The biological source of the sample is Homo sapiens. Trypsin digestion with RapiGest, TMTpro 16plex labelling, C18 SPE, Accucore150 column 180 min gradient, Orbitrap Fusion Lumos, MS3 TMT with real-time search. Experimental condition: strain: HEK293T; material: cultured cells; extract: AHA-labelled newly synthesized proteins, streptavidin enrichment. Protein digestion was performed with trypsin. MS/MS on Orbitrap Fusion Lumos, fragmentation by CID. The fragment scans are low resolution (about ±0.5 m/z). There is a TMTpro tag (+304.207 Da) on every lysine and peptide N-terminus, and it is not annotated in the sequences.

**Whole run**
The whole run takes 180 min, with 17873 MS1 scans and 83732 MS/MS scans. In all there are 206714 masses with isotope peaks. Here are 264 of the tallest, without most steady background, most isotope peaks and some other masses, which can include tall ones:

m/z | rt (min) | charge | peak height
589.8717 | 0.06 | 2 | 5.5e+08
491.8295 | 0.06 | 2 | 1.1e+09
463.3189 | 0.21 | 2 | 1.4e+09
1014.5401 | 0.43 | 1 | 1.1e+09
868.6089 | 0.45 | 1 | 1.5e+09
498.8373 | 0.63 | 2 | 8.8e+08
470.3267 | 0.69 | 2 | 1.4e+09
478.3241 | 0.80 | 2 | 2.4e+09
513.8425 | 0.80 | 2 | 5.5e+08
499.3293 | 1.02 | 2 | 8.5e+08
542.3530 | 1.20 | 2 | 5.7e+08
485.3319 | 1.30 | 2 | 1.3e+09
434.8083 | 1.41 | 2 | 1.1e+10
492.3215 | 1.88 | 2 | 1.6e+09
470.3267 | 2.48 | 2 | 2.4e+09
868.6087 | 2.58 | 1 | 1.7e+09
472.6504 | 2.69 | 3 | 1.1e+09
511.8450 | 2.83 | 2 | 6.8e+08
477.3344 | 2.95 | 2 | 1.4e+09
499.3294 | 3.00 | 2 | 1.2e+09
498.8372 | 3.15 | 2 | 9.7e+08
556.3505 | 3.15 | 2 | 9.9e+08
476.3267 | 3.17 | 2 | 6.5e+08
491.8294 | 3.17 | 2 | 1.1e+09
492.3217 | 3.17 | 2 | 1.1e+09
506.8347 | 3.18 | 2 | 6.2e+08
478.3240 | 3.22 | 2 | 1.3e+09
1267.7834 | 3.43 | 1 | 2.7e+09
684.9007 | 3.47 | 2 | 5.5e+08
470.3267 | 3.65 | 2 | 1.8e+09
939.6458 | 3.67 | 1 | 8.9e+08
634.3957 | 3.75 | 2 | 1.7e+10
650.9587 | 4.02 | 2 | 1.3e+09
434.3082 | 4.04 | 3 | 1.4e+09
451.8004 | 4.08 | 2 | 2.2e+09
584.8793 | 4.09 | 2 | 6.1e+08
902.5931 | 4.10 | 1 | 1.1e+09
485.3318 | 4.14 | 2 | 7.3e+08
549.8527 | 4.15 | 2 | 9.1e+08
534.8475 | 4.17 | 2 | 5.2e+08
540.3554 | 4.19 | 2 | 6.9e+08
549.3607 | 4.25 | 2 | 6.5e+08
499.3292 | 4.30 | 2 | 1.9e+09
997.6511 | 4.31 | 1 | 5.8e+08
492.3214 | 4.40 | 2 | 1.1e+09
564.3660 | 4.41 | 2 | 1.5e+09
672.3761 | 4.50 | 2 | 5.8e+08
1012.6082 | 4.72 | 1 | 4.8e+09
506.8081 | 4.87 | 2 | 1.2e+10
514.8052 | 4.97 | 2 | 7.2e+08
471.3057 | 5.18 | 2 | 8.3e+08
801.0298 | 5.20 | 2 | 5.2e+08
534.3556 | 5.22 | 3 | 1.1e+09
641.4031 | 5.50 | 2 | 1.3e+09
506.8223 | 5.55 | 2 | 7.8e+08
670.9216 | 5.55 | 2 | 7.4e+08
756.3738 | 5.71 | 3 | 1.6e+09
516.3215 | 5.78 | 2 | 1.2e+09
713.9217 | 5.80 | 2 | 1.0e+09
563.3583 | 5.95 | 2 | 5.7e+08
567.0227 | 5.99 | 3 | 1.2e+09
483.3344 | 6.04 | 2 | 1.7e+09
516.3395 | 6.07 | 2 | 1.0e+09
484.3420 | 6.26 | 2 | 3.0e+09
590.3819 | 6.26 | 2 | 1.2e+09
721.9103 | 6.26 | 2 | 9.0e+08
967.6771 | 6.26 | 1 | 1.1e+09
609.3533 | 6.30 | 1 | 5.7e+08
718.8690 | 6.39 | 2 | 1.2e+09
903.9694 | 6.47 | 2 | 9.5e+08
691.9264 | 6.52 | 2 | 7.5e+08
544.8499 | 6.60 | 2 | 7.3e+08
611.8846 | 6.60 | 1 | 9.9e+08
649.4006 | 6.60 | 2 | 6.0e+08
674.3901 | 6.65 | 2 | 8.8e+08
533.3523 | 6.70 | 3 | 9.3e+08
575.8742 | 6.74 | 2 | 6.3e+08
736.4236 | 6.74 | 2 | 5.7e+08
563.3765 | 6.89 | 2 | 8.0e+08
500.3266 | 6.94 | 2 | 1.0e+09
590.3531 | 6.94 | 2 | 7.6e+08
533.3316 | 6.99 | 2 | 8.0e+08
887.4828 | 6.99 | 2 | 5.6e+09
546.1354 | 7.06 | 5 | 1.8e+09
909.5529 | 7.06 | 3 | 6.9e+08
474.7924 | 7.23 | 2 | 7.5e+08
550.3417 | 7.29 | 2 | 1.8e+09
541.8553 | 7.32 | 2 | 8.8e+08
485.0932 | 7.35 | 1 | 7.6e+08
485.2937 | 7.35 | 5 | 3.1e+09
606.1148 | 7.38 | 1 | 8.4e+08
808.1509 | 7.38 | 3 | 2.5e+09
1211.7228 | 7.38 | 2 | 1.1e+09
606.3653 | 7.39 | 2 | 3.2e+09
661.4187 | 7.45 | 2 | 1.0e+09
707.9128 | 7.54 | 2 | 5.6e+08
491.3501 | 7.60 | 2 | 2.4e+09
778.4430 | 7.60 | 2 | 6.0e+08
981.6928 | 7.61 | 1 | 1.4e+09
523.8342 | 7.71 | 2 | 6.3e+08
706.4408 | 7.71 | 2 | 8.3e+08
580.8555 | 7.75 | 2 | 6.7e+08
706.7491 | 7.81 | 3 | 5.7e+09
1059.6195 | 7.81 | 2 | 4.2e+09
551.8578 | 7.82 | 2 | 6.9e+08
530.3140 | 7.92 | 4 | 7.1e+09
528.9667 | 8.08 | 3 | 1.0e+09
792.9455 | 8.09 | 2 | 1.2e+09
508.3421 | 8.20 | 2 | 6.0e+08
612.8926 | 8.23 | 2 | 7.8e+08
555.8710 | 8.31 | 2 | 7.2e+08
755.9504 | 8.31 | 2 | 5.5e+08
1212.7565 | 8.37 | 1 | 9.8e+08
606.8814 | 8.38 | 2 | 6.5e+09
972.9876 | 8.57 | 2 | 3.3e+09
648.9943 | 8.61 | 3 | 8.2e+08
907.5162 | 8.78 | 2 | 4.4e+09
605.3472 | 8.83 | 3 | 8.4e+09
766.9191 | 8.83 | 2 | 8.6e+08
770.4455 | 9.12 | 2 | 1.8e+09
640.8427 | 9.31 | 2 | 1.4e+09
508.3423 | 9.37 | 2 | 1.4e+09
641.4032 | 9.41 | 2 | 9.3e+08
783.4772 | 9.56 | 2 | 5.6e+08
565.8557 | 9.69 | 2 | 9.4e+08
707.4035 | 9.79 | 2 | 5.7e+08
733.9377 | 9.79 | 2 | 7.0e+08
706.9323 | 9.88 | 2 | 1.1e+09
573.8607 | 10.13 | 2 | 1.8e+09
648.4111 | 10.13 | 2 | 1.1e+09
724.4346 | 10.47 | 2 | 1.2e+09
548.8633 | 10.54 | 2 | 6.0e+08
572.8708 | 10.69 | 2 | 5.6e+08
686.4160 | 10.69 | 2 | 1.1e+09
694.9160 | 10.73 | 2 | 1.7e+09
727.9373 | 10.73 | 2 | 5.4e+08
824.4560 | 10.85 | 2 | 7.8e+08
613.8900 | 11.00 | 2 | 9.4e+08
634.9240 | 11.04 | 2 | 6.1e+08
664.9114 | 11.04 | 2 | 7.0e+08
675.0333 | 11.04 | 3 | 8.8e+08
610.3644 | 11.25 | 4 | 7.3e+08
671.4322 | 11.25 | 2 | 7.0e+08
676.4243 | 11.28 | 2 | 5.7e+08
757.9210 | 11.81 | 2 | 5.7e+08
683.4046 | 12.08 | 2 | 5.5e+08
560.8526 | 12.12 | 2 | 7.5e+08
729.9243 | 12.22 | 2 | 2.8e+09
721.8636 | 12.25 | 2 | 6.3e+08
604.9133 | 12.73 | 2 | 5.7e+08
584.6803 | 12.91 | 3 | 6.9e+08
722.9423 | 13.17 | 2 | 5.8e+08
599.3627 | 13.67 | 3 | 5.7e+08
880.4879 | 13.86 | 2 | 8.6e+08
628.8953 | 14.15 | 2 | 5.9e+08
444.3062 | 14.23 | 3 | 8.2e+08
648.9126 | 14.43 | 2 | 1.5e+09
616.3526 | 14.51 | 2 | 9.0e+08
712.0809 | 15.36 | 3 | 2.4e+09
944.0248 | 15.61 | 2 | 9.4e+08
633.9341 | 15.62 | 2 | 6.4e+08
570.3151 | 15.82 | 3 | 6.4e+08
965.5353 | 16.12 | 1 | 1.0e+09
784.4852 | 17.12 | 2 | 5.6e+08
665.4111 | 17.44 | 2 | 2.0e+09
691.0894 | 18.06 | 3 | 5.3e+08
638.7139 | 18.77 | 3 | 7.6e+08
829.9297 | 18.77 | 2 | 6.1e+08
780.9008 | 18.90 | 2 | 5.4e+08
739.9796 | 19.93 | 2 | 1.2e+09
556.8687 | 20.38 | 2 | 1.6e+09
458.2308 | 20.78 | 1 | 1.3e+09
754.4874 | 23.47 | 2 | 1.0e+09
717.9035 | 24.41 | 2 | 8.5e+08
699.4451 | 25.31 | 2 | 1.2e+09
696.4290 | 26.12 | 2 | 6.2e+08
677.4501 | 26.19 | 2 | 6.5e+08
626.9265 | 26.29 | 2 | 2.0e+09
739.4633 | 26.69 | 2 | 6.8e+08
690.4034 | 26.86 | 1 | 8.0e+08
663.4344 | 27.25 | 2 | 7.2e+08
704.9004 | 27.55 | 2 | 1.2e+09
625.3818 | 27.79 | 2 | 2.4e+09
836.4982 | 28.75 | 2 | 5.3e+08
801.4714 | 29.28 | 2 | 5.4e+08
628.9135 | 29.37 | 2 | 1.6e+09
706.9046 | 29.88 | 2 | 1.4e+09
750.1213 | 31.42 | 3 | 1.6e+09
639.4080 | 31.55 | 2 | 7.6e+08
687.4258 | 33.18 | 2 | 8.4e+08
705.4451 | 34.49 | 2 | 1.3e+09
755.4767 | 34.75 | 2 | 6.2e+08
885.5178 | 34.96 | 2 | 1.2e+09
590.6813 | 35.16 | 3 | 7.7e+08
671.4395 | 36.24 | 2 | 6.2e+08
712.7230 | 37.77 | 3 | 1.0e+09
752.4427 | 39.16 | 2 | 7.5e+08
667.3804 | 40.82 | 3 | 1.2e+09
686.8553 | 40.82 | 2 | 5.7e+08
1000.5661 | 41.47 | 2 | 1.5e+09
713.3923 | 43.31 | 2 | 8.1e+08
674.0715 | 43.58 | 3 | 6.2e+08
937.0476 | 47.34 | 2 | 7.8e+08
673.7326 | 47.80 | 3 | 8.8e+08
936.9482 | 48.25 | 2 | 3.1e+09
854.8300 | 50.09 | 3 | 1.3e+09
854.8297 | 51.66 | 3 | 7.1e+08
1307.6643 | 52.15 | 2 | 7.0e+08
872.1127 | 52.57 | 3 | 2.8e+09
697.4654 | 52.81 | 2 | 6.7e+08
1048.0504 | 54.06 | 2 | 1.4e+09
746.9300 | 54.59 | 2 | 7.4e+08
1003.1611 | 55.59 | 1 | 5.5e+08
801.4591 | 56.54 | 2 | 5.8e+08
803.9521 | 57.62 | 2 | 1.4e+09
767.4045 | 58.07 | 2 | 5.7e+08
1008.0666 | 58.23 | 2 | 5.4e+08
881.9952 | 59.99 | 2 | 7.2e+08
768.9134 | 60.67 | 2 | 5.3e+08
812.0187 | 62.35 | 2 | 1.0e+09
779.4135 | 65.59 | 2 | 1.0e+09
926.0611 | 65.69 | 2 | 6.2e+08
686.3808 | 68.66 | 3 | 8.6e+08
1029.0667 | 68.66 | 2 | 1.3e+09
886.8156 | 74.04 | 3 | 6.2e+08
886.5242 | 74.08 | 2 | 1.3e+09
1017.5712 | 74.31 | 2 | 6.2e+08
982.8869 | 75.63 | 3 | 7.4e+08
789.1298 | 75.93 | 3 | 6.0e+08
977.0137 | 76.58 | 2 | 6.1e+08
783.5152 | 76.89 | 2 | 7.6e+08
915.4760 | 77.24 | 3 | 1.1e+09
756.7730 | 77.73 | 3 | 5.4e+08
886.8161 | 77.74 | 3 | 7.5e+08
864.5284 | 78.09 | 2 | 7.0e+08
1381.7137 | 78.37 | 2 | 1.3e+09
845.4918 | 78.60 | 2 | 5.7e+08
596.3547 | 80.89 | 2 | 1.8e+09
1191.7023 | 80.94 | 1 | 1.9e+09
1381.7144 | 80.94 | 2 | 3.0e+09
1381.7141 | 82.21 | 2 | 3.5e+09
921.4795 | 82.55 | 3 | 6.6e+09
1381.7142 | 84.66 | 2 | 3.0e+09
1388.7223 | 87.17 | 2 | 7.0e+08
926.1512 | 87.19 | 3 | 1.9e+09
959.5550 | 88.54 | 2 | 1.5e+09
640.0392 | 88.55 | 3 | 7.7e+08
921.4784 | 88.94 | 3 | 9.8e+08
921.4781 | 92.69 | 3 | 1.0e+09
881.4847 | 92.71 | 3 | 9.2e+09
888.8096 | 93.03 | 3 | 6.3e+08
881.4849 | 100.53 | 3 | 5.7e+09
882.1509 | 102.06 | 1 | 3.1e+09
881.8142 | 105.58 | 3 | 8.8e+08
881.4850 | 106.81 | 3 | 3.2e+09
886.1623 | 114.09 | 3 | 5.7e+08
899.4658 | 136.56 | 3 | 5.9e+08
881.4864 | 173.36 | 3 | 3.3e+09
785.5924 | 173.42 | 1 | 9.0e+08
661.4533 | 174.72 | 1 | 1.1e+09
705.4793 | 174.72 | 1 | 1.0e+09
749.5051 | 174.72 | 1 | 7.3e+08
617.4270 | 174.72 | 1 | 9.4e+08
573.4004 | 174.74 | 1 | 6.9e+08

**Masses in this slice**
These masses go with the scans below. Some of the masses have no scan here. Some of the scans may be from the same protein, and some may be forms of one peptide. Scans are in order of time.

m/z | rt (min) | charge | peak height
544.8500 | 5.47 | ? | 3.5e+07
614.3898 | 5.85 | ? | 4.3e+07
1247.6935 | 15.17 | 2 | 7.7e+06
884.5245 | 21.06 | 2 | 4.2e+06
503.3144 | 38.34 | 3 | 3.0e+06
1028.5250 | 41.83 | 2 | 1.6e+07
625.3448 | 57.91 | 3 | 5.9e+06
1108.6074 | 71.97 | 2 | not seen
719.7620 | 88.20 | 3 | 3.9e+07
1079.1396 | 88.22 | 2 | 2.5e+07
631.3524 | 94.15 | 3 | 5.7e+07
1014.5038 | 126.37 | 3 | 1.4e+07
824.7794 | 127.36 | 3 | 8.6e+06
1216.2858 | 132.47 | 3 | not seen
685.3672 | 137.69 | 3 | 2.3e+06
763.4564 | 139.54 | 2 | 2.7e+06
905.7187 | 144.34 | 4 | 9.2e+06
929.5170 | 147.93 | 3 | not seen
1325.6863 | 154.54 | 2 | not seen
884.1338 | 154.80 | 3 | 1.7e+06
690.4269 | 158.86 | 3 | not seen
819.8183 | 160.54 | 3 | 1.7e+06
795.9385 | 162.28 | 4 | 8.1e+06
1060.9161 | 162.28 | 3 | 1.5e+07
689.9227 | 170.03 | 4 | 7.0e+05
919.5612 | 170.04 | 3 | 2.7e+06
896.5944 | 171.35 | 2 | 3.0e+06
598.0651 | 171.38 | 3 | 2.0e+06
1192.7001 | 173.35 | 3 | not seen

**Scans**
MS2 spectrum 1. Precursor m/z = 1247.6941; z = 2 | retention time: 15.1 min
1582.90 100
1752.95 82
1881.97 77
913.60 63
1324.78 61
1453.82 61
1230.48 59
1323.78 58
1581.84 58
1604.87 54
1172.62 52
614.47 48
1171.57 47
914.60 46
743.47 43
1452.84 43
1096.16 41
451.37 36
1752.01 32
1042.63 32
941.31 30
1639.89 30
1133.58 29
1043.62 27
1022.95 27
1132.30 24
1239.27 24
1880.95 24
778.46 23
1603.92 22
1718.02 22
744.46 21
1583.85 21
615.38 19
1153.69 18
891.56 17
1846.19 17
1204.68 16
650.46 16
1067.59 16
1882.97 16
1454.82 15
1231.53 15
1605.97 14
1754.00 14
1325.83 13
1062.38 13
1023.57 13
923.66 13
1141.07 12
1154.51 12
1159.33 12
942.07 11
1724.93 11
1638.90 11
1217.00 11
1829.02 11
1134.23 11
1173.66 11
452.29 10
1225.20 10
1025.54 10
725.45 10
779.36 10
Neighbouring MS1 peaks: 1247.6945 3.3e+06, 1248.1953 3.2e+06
Proposed peptide: SEEQLKEEGIEYK, 99%
Assignments: 451.37: y1; 614.47: y2; 743.47: y3; 913.60: y5; 1042.63: y6; 1171.57: y7; 1603.92: y8; 650.46: b3; 778.46: b4; 891.56: b5; 1323.78: b6; 1452.84: b7; 1581.84: b8; 1638.90: b9; 1752.01: b10; 1880.95: b11; 725.45: y3-H2O; 1025.54: y6-NH3; 1153.69: y7-H2O; 452.29: y1 13C; 615.38: y2 13C; 744.46: y3 13C; 779.36: b4 13C; 914.60: y5 13C; 1043.62: y6 13C; 1154.51: y7-H2O 13C

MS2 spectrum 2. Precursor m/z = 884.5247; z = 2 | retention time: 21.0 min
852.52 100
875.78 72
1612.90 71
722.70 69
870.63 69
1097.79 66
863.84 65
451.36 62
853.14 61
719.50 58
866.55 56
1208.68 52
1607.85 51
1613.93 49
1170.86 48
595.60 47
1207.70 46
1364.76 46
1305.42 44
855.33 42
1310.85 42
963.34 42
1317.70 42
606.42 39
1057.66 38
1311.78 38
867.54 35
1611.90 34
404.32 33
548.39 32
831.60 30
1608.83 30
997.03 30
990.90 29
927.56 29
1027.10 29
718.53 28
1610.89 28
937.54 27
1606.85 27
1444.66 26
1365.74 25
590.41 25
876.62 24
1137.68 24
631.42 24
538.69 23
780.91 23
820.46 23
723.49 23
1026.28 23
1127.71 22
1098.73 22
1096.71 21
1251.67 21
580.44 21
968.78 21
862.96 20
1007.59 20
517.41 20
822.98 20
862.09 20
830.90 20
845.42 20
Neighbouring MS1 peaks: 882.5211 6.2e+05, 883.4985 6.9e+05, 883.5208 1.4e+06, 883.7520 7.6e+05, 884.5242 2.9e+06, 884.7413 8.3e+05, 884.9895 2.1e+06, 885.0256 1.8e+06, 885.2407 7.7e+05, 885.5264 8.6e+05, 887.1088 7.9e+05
Proposed peptide: VLNSLTQQEK, 99%
Assignments: 451.36: y1; 580.44: y2; 937.54: y5; 1137.68: y7; 1251.67: y8; 1364.76: y9; 404.32: b1; 517.41: b2; 631.42: b3; 718.53: b4; 831.60: b5; 1317.70: b9; 875.78: precursor-H2O^2; 1365.74: y9 13C

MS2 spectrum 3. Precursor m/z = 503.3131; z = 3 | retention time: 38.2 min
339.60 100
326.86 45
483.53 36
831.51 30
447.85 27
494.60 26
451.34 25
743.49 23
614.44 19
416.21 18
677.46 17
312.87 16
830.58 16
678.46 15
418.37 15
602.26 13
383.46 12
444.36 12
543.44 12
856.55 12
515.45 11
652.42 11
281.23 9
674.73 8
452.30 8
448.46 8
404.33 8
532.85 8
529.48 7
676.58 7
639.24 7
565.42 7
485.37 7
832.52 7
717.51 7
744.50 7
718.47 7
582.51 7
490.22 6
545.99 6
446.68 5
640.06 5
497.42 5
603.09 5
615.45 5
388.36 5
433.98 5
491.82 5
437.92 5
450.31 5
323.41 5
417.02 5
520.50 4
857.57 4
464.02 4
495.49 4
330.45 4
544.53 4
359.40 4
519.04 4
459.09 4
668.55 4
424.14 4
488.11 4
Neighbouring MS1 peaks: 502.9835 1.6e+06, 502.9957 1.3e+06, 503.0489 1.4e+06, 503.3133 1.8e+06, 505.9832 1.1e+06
Proposed peptide: LPHLEAVVIGR, 99%
Assignments: 444.36: y4; 543.44: y5; 614.44: y6; 743.49: y7; 856.55: y8; 545.99: y10^2; 418.37: b1; 515.45: b2; 652.42: b3; 326.86: b3^2; 383.46: b4^2; 447.85: b5^2; 483.53: b6^2; 532.85: b7^2; 582.51: b8^2; 544.53: y5 13C; 615.45: y6 13C; 744.50: y7 13C; 857.57: y8 13C

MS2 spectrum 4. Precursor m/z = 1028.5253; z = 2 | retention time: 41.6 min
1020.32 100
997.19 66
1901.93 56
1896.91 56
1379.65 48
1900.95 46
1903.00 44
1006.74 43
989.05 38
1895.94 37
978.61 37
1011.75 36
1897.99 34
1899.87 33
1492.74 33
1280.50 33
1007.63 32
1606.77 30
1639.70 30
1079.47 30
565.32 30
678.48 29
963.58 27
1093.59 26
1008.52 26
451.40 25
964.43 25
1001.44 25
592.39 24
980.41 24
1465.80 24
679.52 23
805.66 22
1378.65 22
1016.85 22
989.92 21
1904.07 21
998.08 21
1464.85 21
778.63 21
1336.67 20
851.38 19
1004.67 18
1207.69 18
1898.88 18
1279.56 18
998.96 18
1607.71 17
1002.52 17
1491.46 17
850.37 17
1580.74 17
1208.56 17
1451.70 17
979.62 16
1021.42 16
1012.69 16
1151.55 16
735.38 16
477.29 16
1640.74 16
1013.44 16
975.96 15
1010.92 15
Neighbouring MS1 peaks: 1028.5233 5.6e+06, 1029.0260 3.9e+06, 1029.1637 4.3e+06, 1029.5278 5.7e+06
Proposed peptide: GDDEEWNEVLNK, 90%
Assignments: 451.40: y1; 565.32: y2; 678.48: y3; 1464.85: y9; 477.29: b2; 592.39: b3; 850.37: b5; 1279.56: b8; 1378.65: b9; 1491.46: b10; 1465.80: y9 13C

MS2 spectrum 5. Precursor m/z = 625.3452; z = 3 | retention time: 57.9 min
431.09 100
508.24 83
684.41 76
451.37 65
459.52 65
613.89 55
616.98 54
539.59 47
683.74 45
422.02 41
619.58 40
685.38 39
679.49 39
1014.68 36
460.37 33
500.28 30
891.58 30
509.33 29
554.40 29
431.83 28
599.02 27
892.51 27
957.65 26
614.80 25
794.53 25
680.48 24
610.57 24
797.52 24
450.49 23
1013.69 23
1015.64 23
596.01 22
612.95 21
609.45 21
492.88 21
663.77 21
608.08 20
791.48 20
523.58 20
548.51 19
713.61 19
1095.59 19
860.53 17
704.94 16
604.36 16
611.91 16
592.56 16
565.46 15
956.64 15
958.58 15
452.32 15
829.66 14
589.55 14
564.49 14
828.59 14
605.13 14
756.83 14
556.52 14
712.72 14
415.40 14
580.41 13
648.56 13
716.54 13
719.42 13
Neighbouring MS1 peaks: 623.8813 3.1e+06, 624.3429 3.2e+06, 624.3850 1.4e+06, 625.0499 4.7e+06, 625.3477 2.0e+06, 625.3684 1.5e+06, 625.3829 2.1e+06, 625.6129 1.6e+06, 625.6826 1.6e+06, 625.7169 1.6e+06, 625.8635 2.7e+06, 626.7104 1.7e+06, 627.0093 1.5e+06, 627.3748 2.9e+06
Proposed peptide: FINPDWIALHTSR, 90%
Assignments: 500.28: y4; 684.41: y6; 797.52: y7; 565.46: b2; 679.49: b3; 891.58: b5; 539.59: b6^2; 596.01: b7^2; 619.58: precursor-H2O^3; 685.38: y6 13C

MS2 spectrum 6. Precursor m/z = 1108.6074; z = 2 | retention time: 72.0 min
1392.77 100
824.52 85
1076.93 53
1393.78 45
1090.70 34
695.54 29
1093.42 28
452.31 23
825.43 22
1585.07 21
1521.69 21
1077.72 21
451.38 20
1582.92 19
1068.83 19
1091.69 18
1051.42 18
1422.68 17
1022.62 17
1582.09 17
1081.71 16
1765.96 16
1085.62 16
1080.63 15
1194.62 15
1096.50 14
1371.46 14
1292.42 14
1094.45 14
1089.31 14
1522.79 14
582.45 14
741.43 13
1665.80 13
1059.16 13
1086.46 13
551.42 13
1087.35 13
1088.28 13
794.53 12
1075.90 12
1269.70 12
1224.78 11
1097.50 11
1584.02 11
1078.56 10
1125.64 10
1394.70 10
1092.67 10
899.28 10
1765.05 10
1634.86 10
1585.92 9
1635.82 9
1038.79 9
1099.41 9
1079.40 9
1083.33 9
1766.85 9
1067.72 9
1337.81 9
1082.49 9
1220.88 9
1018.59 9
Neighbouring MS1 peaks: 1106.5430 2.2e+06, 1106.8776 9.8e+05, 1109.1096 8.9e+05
Proposed peptide: FVGTDPASDEVVLMK, 99%
Assignments: 451.38: y1; 582.45: y2; 695.54: y3; 794.53: y4; 1022.62: y6; 1224.78: y8; 1392.77: y10; 1665.80: y13; 1765.05: y14; 452.31: b1; 551.42: b2; 824.52: b5; 1194.62: b9; 1422.68: b11; 1521.69: b12; 1634.86: b13; 1765.96: b14; 825.43: b5 13C; 1393.78: y10 13C; 1522.79: b12 13C; 1635.82: b13 13C; 1766.85: b14 13C

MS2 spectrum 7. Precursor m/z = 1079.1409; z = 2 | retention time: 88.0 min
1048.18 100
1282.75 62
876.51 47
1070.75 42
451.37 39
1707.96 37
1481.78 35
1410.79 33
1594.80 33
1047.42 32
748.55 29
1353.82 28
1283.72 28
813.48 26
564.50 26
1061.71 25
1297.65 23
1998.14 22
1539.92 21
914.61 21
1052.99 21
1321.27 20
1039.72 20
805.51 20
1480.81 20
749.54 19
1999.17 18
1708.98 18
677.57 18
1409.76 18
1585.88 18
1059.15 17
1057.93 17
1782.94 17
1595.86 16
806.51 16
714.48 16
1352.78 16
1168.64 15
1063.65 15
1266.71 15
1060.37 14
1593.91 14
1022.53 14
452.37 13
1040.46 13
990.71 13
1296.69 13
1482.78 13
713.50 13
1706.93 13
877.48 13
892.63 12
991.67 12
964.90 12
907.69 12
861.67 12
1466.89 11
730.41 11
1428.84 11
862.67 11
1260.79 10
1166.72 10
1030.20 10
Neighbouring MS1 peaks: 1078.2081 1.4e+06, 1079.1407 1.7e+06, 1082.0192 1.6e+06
Proposed peptide: ASQTLSFQEIALLK, 99%
Assignments: 451.37: y1; 564.50: y2; 677.57: y3; 748.55: y4; 861.67: y5; 990.71: y6; 1352.78: y9; 805.51: b5; 892.63: b6; 1039.72: b7; 1296.69: b9; 1409.76: b10; 1480.81: b11; 1593.91: b12; 1706.93: b13; 1022.53: b7-NH3; 452.37: y1 13C

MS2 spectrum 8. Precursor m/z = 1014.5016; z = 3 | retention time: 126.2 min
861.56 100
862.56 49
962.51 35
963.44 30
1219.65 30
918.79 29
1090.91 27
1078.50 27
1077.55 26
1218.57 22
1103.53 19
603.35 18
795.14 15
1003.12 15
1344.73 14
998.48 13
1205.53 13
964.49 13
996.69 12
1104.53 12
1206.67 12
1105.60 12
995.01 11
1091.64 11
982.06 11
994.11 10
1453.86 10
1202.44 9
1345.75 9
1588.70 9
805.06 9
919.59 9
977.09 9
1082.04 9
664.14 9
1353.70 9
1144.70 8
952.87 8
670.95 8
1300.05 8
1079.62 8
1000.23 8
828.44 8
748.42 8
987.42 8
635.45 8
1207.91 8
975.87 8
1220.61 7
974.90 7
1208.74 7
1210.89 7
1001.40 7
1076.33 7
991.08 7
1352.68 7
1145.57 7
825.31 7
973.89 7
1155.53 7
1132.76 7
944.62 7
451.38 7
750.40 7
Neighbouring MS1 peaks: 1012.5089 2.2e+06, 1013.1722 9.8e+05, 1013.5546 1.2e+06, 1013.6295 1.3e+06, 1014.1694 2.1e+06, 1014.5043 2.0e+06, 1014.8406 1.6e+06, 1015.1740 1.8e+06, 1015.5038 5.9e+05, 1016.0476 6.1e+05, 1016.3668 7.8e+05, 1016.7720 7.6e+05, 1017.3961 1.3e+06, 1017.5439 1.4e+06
Proposed peptide: ASGDLIPWTVSEQFQDPDFGGLSGGR at M+1, 85%
Assignments: 603.35: y7; 750.40: y8; 962.51: y10; 1077.55: y11; 1205.53: y12; 1352.68: y13; 1090.91: y20^2; 635.45: b4; 748.42: b5; 861.56: b6; 1144.70: b8; 1344.73: b10; 918.79: b14^2; 1219.65: b19^2; 944.62: y10-H2O; 862.56: b6 13C; 1145.57: b8 13C; 1206.67: y12 13C; 1345.75: b10 13C

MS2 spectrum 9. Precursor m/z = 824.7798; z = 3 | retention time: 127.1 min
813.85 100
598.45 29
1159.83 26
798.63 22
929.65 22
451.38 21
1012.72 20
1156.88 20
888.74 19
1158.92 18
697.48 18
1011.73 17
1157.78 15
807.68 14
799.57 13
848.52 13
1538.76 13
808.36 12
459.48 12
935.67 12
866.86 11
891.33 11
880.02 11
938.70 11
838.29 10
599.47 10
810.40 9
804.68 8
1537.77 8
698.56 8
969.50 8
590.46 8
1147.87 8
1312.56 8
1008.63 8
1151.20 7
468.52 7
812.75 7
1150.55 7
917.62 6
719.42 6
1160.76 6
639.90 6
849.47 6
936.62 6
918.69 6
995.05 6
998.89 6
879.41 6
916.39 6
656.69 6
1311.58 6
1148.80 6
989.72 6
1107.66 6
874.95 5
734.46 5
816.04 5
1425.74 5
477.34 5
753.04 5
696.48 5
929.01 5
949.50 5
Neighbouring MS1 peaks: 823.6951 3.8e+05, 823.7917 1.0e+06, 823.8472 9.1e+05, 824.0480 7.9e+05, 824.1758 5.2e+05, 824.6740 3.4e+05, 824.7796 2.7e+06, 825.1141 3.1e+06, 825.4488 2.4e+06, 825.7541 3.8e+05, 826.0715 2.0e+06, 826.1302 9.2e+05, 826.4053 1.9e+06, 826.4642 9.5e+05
Proposed peptide: GDLEEYGQDLLHTVFK, 99%
Assignments: 451.38: y1; 598.45: y2; 697.48: y3; 798.63: y4; 935.67: y5; 468.52: y5^2; 998.89: y14^2; 477.34: b2; 590.46: b3; 719.42: b4; 848.52: b5; 1311.58: b9; 1537.77: b11; 838.29: b12^2; 888.74: b13^2; 1011.73: b15^2; 917.62: y5-H2O; 989.72: y14-H2O^2; 929.01: b14-H2O^2; 599.47: y2 13C; 698.56: y3 13C; 799.57: y4 13C; 849.47: b5 13C; 936.62: y5 13C

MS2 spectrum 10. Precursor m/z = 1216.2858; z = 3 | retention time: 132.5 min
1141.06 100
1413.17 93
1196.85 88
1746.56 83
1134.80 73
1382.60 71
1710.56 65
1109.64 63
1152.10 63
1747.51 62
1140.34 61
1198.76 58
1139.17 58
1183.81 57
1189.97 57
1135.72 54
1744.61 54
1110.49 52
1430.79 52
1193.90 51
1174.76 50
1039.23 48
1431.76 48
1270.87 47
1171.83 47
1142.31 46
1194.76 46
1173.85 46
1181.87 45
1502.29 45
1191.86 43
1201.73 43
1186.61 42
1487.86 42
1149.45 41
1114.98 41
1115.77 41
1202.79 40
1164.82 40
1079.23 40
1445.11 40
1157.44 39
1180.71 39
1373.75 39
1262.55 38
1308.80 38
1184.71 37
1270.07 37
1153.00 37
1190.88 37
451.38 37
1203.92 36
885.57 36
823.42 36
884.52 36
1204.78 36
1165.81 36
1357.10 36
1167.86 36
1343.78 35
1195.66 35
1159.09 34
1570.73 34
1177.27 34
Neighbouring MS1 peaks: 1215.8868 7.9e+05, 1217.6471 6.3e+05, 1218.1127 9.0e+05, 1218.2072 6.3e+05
Proposed peptide: none found

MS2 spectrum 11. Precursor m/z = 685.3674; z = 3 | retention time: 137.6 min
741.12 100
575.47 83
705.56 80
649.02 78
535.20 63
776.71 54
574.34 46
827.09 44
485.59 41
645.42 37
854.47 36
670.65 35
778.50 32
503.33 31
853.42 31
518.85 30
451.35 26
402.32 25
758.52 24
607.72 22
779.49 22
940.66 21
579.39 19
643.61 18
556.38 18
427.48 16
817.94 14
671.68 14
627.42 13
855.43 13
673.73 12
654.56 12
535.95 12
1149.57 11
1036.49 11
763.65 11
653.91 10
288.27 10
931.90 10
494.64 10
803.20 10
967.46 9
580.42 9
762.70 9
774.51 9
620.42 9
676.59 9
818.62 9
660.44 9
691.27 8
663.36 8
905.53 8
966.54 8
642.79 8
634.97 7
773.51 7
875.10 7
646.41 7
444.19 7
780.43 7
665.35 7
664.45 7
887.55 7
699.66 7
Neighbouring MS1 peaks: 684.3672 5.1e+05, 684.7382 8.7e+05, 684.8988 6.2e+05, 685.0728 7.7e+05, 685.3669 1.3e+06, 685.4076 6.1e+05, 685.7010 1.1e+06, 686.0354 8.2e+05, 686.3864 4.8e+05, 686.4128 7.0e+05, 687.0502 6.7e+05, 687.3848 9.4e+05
Proposed peptide: QDDPFELFIAATNIR, 99%
Assignments: 288.27: y2; 402.32: y3; 503.33: y4; 574.34: y5; 645.42: y6; 758.52: y7; 905.53: y8; 663.36: b3; 1036.49: b6; 1149.57: b7; 575.47: b7^2; 649.02: b8^2; 705.56: b9^2; 741.12: b10^2; 776.71: b11^2; 827.09: b12^2; 940.66: b14^2; 556.38: y5-H2O; 627.42: y6-H2O; 887.55: y8-H2O; 817.94: b12-H2O^2; 875.10: b13-H2O^2

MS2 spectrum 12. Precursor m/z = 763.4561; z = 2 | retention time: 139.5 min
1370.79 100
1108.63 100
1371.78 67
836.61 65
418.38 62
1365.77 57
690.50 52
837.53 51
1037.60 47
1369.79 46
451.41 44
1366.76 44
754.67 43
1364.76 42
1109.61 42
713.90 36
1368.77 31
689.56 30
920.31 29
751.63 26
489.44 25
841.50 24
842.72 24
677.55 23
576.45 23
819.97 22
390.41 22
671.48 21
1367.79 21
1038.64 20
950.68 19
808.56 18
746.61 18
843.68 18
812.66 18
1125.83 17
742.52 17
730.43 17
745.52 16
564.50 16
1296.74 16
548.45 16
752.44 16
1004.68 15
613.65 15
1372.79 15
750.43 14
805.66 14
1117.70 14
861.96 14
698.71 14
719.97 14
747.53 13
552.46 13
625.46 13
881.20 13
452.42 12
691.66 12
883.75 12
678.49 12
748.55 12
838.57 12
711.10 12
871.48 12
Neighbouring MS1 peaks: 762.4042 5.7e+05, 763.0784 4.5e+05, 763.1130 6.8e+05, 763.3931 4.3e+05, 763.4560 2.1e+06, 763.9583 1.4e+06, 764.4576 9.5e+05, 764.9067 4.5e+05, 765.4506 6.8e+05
Proposed peptide: LASLFPALFSR, 99%
Assignments: 690.50: y6; 837.53: y7; 950.68: y8; 1037.60: y9; 1108.63: y10; 418.38: b1; 489.44: b2; 576.45: b3; 689.56: b4; 836.61: b5; 1004.68: b7; 1117.70: b8; 671.48: b4-H2O; 390.41: a1; 548.45: a3; 808.56: a5; 754.67: precursor-H2O^2; 691.66: y6 13C; 838.57: y7 13C; 1038.64: y9 13C; 1109.61: y10 13C

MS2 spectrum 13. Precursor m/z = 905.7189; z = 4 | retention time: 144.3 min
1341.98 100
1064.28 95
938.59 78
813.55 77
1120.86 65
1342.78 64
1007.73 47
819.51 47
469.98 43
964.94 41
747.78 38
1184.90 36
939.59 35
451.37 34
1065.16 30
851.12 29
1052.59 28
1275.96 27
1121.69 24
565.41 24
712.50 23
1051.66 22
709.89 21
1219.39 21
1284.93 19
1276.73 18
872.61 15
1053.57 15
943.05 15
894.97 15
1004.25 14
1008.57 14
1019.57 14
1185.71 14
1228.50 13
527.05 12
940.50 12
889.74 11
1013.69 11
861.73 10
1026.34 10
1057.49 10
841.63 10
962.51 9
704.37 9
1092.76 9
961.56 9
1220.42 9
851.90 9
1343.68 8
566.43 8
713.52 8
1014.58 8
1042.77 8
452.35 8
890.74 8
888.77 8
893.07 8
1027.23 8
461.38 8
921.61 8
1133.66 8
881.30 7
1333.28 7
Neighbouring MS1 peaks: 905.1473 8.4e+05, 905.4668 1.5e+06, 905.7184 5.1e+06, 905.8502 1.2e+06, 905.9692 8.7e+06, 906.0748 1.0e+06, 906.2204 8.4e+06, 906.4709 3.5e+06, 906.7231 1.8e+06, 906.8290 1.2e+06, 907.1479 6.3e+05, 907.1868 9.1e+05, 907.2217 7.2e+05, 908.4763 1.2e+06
Proposed peptide: GFDALQYQEHLDYEIIQSLNPEFNK, 99%
Assignments: 451.37: y1; 565.41: y2; 712.50: y3; 841.63: y4; 938.59: y5; 469.98: y5^2; 1052.59: y6; 527.05: y6^2; 861.73: b12^2; 943.05: b13^2; 1120.86: b16^2; 1184.90: b17^2; 1228.50: b18^2; 1284.93: b19^2; 1341.98: b20^2; 921.61: y5-NH3; 1219.39: b18-H2O^2; 747.78: b10^2 or y10^2; 1007.73: y14^2 or b14^2; 1064.28: y15^2 or b15^2; 452.35: y1 13C; 566.43: y2 13C; 713.52: y3 13C; 939.59: y5 13C; 1053.57: y6 13C

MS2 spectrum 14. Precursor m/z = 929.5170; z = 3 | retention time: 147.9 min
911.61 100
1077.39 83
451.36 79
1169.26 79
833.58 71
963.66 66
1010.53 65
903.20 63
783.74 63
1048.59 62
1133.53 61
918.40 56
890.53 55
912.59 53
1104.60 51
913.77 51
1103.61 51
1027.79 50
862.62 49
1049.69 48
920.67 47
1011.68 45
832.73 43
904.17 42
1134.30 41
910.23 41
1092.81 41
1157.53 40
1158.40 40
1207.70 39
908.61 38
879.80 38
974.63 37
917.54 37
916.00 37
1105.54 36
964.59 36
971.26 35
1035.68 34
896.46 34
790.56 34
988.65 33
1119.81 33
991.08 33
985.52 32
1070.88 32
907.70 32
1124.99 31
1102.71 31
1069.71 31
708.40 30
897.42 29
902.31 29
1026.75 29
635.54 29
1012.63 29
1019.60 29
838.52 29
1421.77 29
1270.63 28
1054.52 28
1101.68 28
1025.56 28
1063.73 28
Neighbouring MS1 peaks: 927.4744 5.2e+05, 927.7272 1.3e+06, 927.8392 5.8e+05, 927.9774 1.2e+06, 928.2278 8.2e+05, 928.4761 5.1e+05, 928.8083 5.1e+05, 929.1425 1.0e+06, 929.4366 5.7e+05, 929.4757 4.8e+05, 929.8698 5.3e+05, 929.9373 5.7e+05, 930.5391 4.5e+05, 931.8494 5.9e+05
Proposed peptide: ETTLITPFPVLLFGGDIEVQHR, 90%
Assignments: 896.46: y7; 1010.53: y9; 1157.53: y10; 1270.63: y11; 790.56: y14^2; 1019.60: y18^2; 862.62: b5; 963.66: b6; 1207.70: b8; 917.54: b14^2; 1124.99: b18^2; 964.59: b6 13C; 1011.68: y9 13C

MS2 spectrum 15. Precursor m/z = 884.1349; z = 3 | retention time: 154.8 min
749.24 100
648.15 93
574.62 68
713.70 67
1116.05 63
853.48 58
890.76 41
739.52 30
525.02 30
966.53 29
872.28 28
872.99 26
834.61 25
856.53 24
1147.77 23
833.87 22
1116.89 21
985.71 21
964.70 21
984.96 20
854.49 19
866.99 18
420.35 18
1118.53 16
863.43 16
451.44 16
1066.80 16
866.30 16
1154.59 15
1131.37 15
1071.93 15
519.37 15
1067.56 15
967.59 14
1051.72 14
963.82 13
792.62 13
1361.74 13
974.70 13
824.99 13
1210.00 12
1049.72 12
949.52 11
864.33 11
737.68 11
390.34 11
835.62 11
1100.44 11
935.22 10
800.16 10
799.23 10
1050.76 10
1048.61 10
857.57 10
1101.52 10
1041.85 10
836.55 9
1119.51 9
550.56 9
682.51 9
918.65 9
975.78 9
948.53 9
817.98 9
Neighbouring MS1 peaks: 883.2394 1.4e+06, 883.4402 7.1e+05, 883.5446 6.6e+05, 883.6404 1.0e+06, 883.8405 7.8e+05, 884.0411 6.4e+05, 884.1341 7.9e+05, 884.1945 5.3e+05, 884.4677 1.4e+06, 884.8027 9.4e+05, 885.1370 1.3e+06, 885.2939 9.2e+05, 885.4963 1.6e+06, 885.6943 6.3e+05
Proposed peptide: SLLGPYLVFMASTINGYEGTGR, 99%
Assignments: 390.34: y4; 519.37: y5; 682.51: y6; 739.52: y7; 853.48: y8; 966.53: y9; 1154.59: y11; 1048.61: b7; 1147.77: b8; 574.62: b8^2; 648.15: b9^2; 713.70: b10^2; 749.24: b11^2; 792.62: b12^2; 1066.80: b17^2; 1131.37: b18^2; 948.53: y9-H2O; 949.52: y9-NH3; 890.76: b14-H2O^2; 854.49: y8 13C; 967.59: y9 13C

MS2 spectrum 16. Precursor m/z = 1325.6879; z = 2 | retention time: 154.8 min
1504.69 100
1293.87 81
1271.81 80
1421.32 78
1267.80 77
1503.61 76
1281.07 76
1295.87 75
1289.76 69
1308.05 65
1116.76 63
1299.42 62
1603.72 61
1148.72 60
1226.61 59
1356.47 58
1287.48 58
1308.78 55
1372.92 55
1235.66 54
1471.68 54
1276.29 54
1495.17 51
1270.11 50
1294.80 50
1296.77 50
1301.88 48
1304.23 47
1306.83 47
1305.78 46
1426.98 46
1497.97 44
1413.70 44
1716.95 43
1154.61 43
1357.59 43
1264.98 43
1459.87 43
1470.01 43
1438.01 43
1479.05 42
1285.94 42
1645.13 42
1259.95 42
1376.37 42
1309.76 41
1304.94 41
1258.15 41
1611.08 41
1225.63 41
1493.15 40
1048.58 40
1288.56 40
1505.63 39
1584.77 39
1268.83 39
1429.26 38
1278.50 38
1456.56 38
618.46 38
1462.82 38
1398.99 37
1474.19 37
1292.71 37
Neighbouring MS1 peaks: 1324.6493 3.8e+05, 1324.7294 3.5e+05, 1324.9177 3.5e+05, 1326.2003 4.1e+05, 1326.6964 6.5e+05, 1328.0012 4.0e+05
Proposed peptide: SLLGPYLVFMASTINGYEGTGR, 90%
Assignments: 1154.61: y11; 1225.63: y12; 1356.47: y13; 1503.61: y14; 618.46: b3; 1048.58: b7; 1357.59: y13 13C

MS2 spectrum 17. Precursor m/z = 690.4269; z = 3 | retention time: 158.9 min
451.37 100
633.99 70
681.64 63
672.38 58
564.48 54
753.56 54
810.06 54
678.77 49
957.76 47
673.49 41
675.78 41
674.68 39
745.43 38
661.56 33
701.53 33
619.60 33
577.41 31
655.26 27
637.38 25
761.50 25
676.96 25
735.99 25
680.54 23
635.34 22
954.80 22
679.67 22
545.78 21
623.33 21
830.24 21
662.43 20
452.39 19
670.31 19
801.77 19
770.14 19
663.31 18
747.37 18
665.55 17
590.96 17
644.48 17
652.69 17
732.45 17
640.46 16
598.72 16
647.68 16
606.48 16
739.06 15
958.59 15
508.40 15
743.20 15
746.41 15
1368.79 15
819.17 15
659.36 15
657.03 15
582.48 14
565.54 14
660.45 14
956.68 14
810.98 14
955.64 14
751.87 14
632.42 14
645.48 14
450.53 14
Proposed peptide: TIIEFLSFLHLK, 60% or ILNDQNKALK, 10%
The fragments do not clearly separate these candidates.
Assignments (top candidate): 451.37: y1; 564.48: y2; 701.53: y3; 655.26: y8^2; 632.42: b3; 761.50: b4; 1368.79: b9; 753.56: b10^2; 810.06: b11^2; 619.60: b8-H2O^2; 452.39: y1 13C; 565.54: y2 13C

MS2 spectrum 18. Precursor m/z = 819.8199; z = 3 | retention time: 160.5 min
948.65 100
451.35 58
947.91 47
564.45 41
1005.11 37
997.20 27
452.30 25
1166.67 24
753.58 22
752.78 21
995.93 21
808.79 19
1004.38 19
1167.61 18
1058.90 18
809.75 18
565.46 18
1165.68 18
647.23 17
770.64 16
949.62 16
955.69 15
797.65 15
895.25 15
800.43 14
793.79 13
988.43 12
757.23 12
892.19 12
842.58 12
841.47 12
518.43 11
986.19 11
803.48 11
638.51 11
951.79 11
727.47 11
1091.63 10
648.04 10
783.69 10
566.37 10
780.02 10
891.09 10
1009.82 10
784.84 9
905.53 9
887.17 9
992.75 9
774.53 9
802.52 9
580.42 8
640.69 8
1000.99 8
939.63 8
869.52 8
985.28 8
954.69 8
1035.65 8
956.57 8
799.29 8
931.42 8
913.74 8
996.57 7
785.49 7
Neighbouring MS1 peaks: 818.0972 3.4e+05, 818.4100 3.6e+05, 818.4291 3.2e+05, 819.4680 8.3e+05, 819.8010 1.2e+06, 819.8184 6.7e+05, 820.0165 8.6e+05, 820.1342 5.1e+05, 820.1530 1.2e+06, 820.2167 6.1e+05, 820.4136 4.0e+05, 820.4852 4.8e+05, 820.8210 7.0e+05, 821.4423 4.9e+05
Proposed peptide: ILEFQVMPQLLNYLK, 90%
Assignments: 451.35: y1; 564.45: y2; 727.47: y3; 841.47: y4; 954.69: y5; 647.23: y8^2; 1165.68: b7; 752.78: b10^2; 947.91: b13^2; 1004.38: b14^2; 565.46: y2 13C

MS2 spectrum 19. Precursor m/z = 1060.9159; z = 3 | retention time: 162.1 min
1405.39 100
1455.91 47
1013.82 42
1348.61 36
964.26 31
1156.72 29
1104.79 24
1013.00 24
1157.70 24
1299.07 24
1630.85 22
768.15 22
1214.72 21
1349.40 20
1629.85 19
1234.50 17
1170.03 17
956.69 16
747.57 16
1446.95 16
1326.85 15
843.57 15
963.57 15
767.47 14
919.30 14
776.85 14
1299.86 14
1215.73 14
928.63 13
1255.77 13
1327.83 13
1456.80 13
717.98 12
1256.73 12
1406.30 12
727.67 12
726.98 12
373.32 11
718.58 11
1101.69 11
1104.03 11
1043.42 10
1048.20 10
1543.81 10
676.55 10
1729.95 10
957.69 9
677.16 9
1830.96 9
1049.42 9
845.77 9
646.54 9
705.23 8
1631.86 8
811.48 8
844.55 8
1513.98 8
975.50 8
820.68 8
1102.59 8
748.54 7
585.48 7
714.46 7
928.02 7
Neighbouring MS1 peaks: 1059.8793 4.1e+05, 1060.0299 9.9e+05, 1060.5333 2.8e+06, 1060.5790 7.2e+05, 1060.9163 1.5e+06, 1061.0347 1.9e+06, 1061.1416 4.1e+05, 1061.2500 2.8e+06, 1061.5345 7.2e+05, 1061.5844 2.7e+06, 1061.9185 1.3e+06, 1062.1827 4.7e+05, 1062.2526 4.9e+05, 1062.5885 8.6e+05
Proposed peptide: VLETPQEIHTVSSEAVSLLEEVITPR, 99%
Assignments: 373.32: y3; 585.48: y5; 714.46: y6; 843.57: y7; 956.69: y8; 1156.72: y10; 1255.77: y11; 1326.85: y12; 1455.91: y13; 1629.85: y15; 646.54: b3; 747.57: b4; 1101.69: b7; 1214.72: b8; 676.55: b9^2; 726.98: b10^2; 776.85: b11^2; 928.02: b14^2; 963.57: b15^2; 1013.00: b16^2; 1170.03: b19^2; 1234.50: b20^2; 1299.07: b21^2; 1348.61: b22^2; 919.30: b14-H2O^2; 748.54: b4 13C; 957.69: y8 13C; 1102.59: b7 13C; 1157.70: y10 13C; 1215.73: b8 13C; 1256.73: y11 13C; 1327.83: y12 13C; 1456.80: y13 13C; 1630.85: y15 13C

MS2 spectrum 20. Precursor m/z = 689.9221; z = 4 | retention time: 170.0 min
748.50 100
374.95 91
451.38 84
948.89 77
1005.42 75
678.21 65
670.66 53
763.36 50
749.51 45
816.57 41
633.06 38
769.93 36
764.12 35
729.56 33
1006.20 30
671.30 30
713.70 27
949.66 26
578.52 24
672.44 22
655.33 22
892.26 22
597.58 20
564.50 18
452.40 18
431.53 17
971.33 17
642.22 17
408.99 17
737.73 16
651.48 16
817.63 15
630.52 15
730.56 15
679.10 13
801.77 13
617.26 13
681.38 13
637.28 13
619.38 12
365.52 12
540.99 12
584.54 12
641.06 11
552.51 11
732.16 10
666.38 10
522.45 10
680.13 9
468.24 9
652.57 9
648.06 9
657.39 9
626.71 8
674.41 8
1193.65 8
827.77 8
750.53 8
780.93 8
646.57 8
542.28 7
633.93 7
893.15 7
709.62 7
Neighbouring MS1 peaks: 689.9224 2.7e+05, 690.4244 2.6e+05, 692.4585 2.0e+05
Proposed peptide: VLLVSPELQAAVEEILPSLK, 99%
Assignments: 451.38: y1; 564.50: y2; 651.48: y3; 748.50: y4; 374.95: y4^2; 431.53: y5^2; 552.51: y7^2; 737.73: y11^2; 801.77: y12^2; 971.33: y15^2; 630.52: b3; 729.56: b4; 816.57: b5; 678.21: b10^2; 713.70: b11^2; 763.36: b12^2; 827.77: b13^2; 892.26: b14^2; 948.89: b15^2; 1005.42: b16^2; 452.40: y1 13C; 652.57: y3 13C; 730.56: b4 13C; 749.51: y4 13C; 817.63: b5 13C

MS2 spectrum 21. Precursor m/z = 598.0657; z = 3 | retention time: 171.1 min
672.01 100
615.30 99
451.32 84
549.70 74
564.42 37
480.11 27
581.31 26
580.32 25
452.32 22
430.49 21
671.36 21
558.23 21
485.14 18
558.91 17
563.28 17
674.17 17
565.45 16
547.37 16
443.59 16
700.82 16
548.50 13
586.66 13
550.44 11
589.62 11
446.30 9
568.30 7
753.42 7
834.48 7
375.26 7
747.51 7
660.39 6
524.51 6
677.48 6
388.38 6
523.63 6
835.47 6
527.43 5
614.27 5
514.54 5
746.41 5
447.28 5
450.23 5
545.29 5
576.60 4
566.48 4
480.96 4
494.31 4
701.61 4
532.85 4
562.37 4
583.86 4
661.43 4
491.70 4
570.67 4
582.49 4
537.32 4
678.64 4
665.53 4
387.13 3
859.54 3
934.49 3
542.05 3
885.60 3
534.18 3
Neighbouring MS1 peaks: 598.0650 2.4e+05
Proposed peptide: ILQIITELIK, 90%
Assignments: 451.32: y1; 564.42: y2; 677.48: y3; 885.60: b5; 443.59: b5^2; 615.30: b8^2; 671.36: b9^2; 547.37: y2-NH3; 549.70: b7-H2O^2; 558.23: b7^2 or y7-H2O^2; 452.32: y1 13C; 565.45: y2 13C; 678.64: y3 13C

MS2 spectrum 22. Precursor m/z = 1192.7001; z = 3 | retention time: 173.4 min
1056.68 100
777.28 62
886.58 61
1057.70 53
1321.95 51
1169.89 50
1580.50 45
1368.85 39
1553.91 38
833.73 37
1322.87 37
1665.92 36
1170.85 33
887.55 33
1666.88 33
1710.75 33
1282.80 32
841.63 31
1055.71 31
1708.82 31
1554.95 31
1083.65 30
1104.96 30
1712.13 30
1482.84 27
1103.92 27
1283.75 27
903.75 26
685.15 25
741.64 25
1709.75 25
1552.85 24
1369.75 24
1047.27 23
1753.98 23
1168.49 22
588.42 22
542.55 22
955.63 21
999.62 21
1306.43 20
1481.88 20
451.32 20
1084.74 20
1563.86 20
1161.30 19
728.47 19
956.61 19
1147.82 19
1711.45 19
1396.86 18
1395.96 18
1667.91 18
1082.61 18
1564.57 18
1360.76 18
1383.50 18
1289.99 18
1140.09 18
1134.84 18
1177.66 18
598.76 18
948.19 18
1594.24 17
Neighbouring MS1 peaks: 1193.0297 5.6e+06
Proposed peptide: IYFLNQLGDLALSAAQSALLLGIGLQHK, 99%
Assignments: 451.32: y1; 588.42: y2; 886.58: y5; 999.62: y6; 1056.68: y7; 1169.89: y8; 1282.80: y9; 1395.96: y10; 1553.91: y12; 1104.96: y19^2; 728.47: b3; 841.63: b4; 955.63: b5; 1083.65: b6; 542.55: b6^2; 685.15: b9^2; 1481.88: b10; 741.64: b10^2; 1552.85: b11; 1665.92: b12; 833.73: b12^2; 948.19: b15^2; 1055.71: b17^2; 1147.82: b19^2; 1563.86: b27^2; 903.75: b14-H2O^2 or y15-H2O^2; 887.55: y5 13C; 1057.70: y7 13C; 1084.74: b6 13C; 1170.85: y8 13C; 1283.75: y9 13C; 1396.86: y10 13C; 1554.95: y12 13C; 1666.88: b12 13C

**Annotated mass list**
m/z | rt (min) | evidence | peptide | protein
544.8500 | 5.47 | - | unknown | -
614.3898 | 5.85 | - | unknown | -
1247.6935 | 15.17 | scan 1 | SEEQLKEEGIEYK | DLD
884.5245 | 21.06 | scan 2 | VLNSLTQQEK | GBF1
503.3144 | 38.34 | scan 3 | LPHLEAVVIGR | APTX
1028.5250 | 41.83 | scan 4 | GDDEEWNEVLNK | NAT10
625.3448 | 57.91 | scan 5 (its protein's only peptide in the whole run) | FINPDWIALHTSR | ALG6 (rests on one peptide)
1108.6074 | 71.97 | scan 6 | FVGTDPASDEVVLMK | GBF1
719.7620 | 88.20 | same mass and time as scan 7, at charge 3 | ASQTLSFQEIALLK | DHX29
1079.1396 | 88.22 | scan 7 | ASQTLSFQEIALLK | DHX29
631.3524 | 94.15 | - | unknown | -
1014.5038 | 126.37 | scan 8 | ASGDLIPWTVSEQFQDPDFGGLSGGR at M+1 | NAT10
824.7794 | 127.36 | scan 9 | GDLEEYGQDLLHTVFK | NAMPT
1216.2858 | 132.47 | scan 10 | unknown | -
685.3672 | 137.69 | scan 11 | QDDPFELFIAATNIR | NAT10
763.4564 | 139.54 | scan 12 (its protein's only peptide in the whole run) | LASLFPALFSR | MINPP1 (rests on one peptide)
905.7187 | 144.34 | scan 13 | GFDALQYQEHLDYEIIQSLNPEFNK | NAT10
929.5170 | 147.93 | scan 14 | ETTLITPFPVLLFGGDIEVQHR | DHX29
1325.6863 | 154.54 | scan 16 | SLLGPYLVFMASTINGYEGTGR | NAT10
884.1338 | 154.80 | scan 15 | SLLGPYLVFMASTINGYEGTGR | NAT10
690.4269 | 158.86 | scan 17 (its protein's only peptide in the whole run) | TIIEFLSFLHLK (uncertain) | GAL, if the peptide is right (rests on one peptide)
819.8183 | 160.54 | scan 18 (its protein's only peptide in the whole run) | ILEFQVMPQLLNYLK | PDCD2 (rests on one peptide)
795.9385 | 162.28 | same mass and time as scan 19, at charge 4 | VLETPQEIHTVSSEAVSLLEEVITPR | NAT10
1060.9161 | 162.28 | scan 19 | VLETPQEIHTVSSEAVSLLEEVITPR | NAT10
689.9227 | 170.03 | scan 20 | VLLVSPELQAAVEEILPSLK | SLC27A2
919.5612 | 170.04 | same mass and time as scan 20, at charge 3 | VLLVSPELQAAVEEILPSLK | SLC27A2
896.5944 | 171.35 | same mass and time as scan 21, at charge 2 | ILQIITELIK | DHX29
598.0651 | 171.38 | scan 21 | ILQIITELIK | DHX29
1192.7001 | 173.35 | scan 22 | IYFLNQLGDLALSAAQSALLLGIGLQHK | NAT10

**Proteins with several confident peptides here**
- Scans 2 and 6: 2 peptides of Golgi-specific brefeldin A-resistance guanine nucleotide exchange factor 1 (GBF1, Q92538). These scans cover residues 121-135 and 597-606 of its 1860 residues.
- Scans 4, 8, 11, 13, 15, 16, 19 and 22: 7 peptides of RNA cytidine acetyltransferase (NAT10, Q9H0A0). These scans cover residues 89-103, 329-353, 400-421, 600-625, 663-688, 848-875 and 967-978 of its 1025 residues.
- Scans 7, 14 and 21: 3 peptides of ATP-dependent RNA helicase DHX29 (DHX29, Q7Z478). These scans cover residues 1204-1217, 1286-1307 and 1356-1365 of its 1369 residues.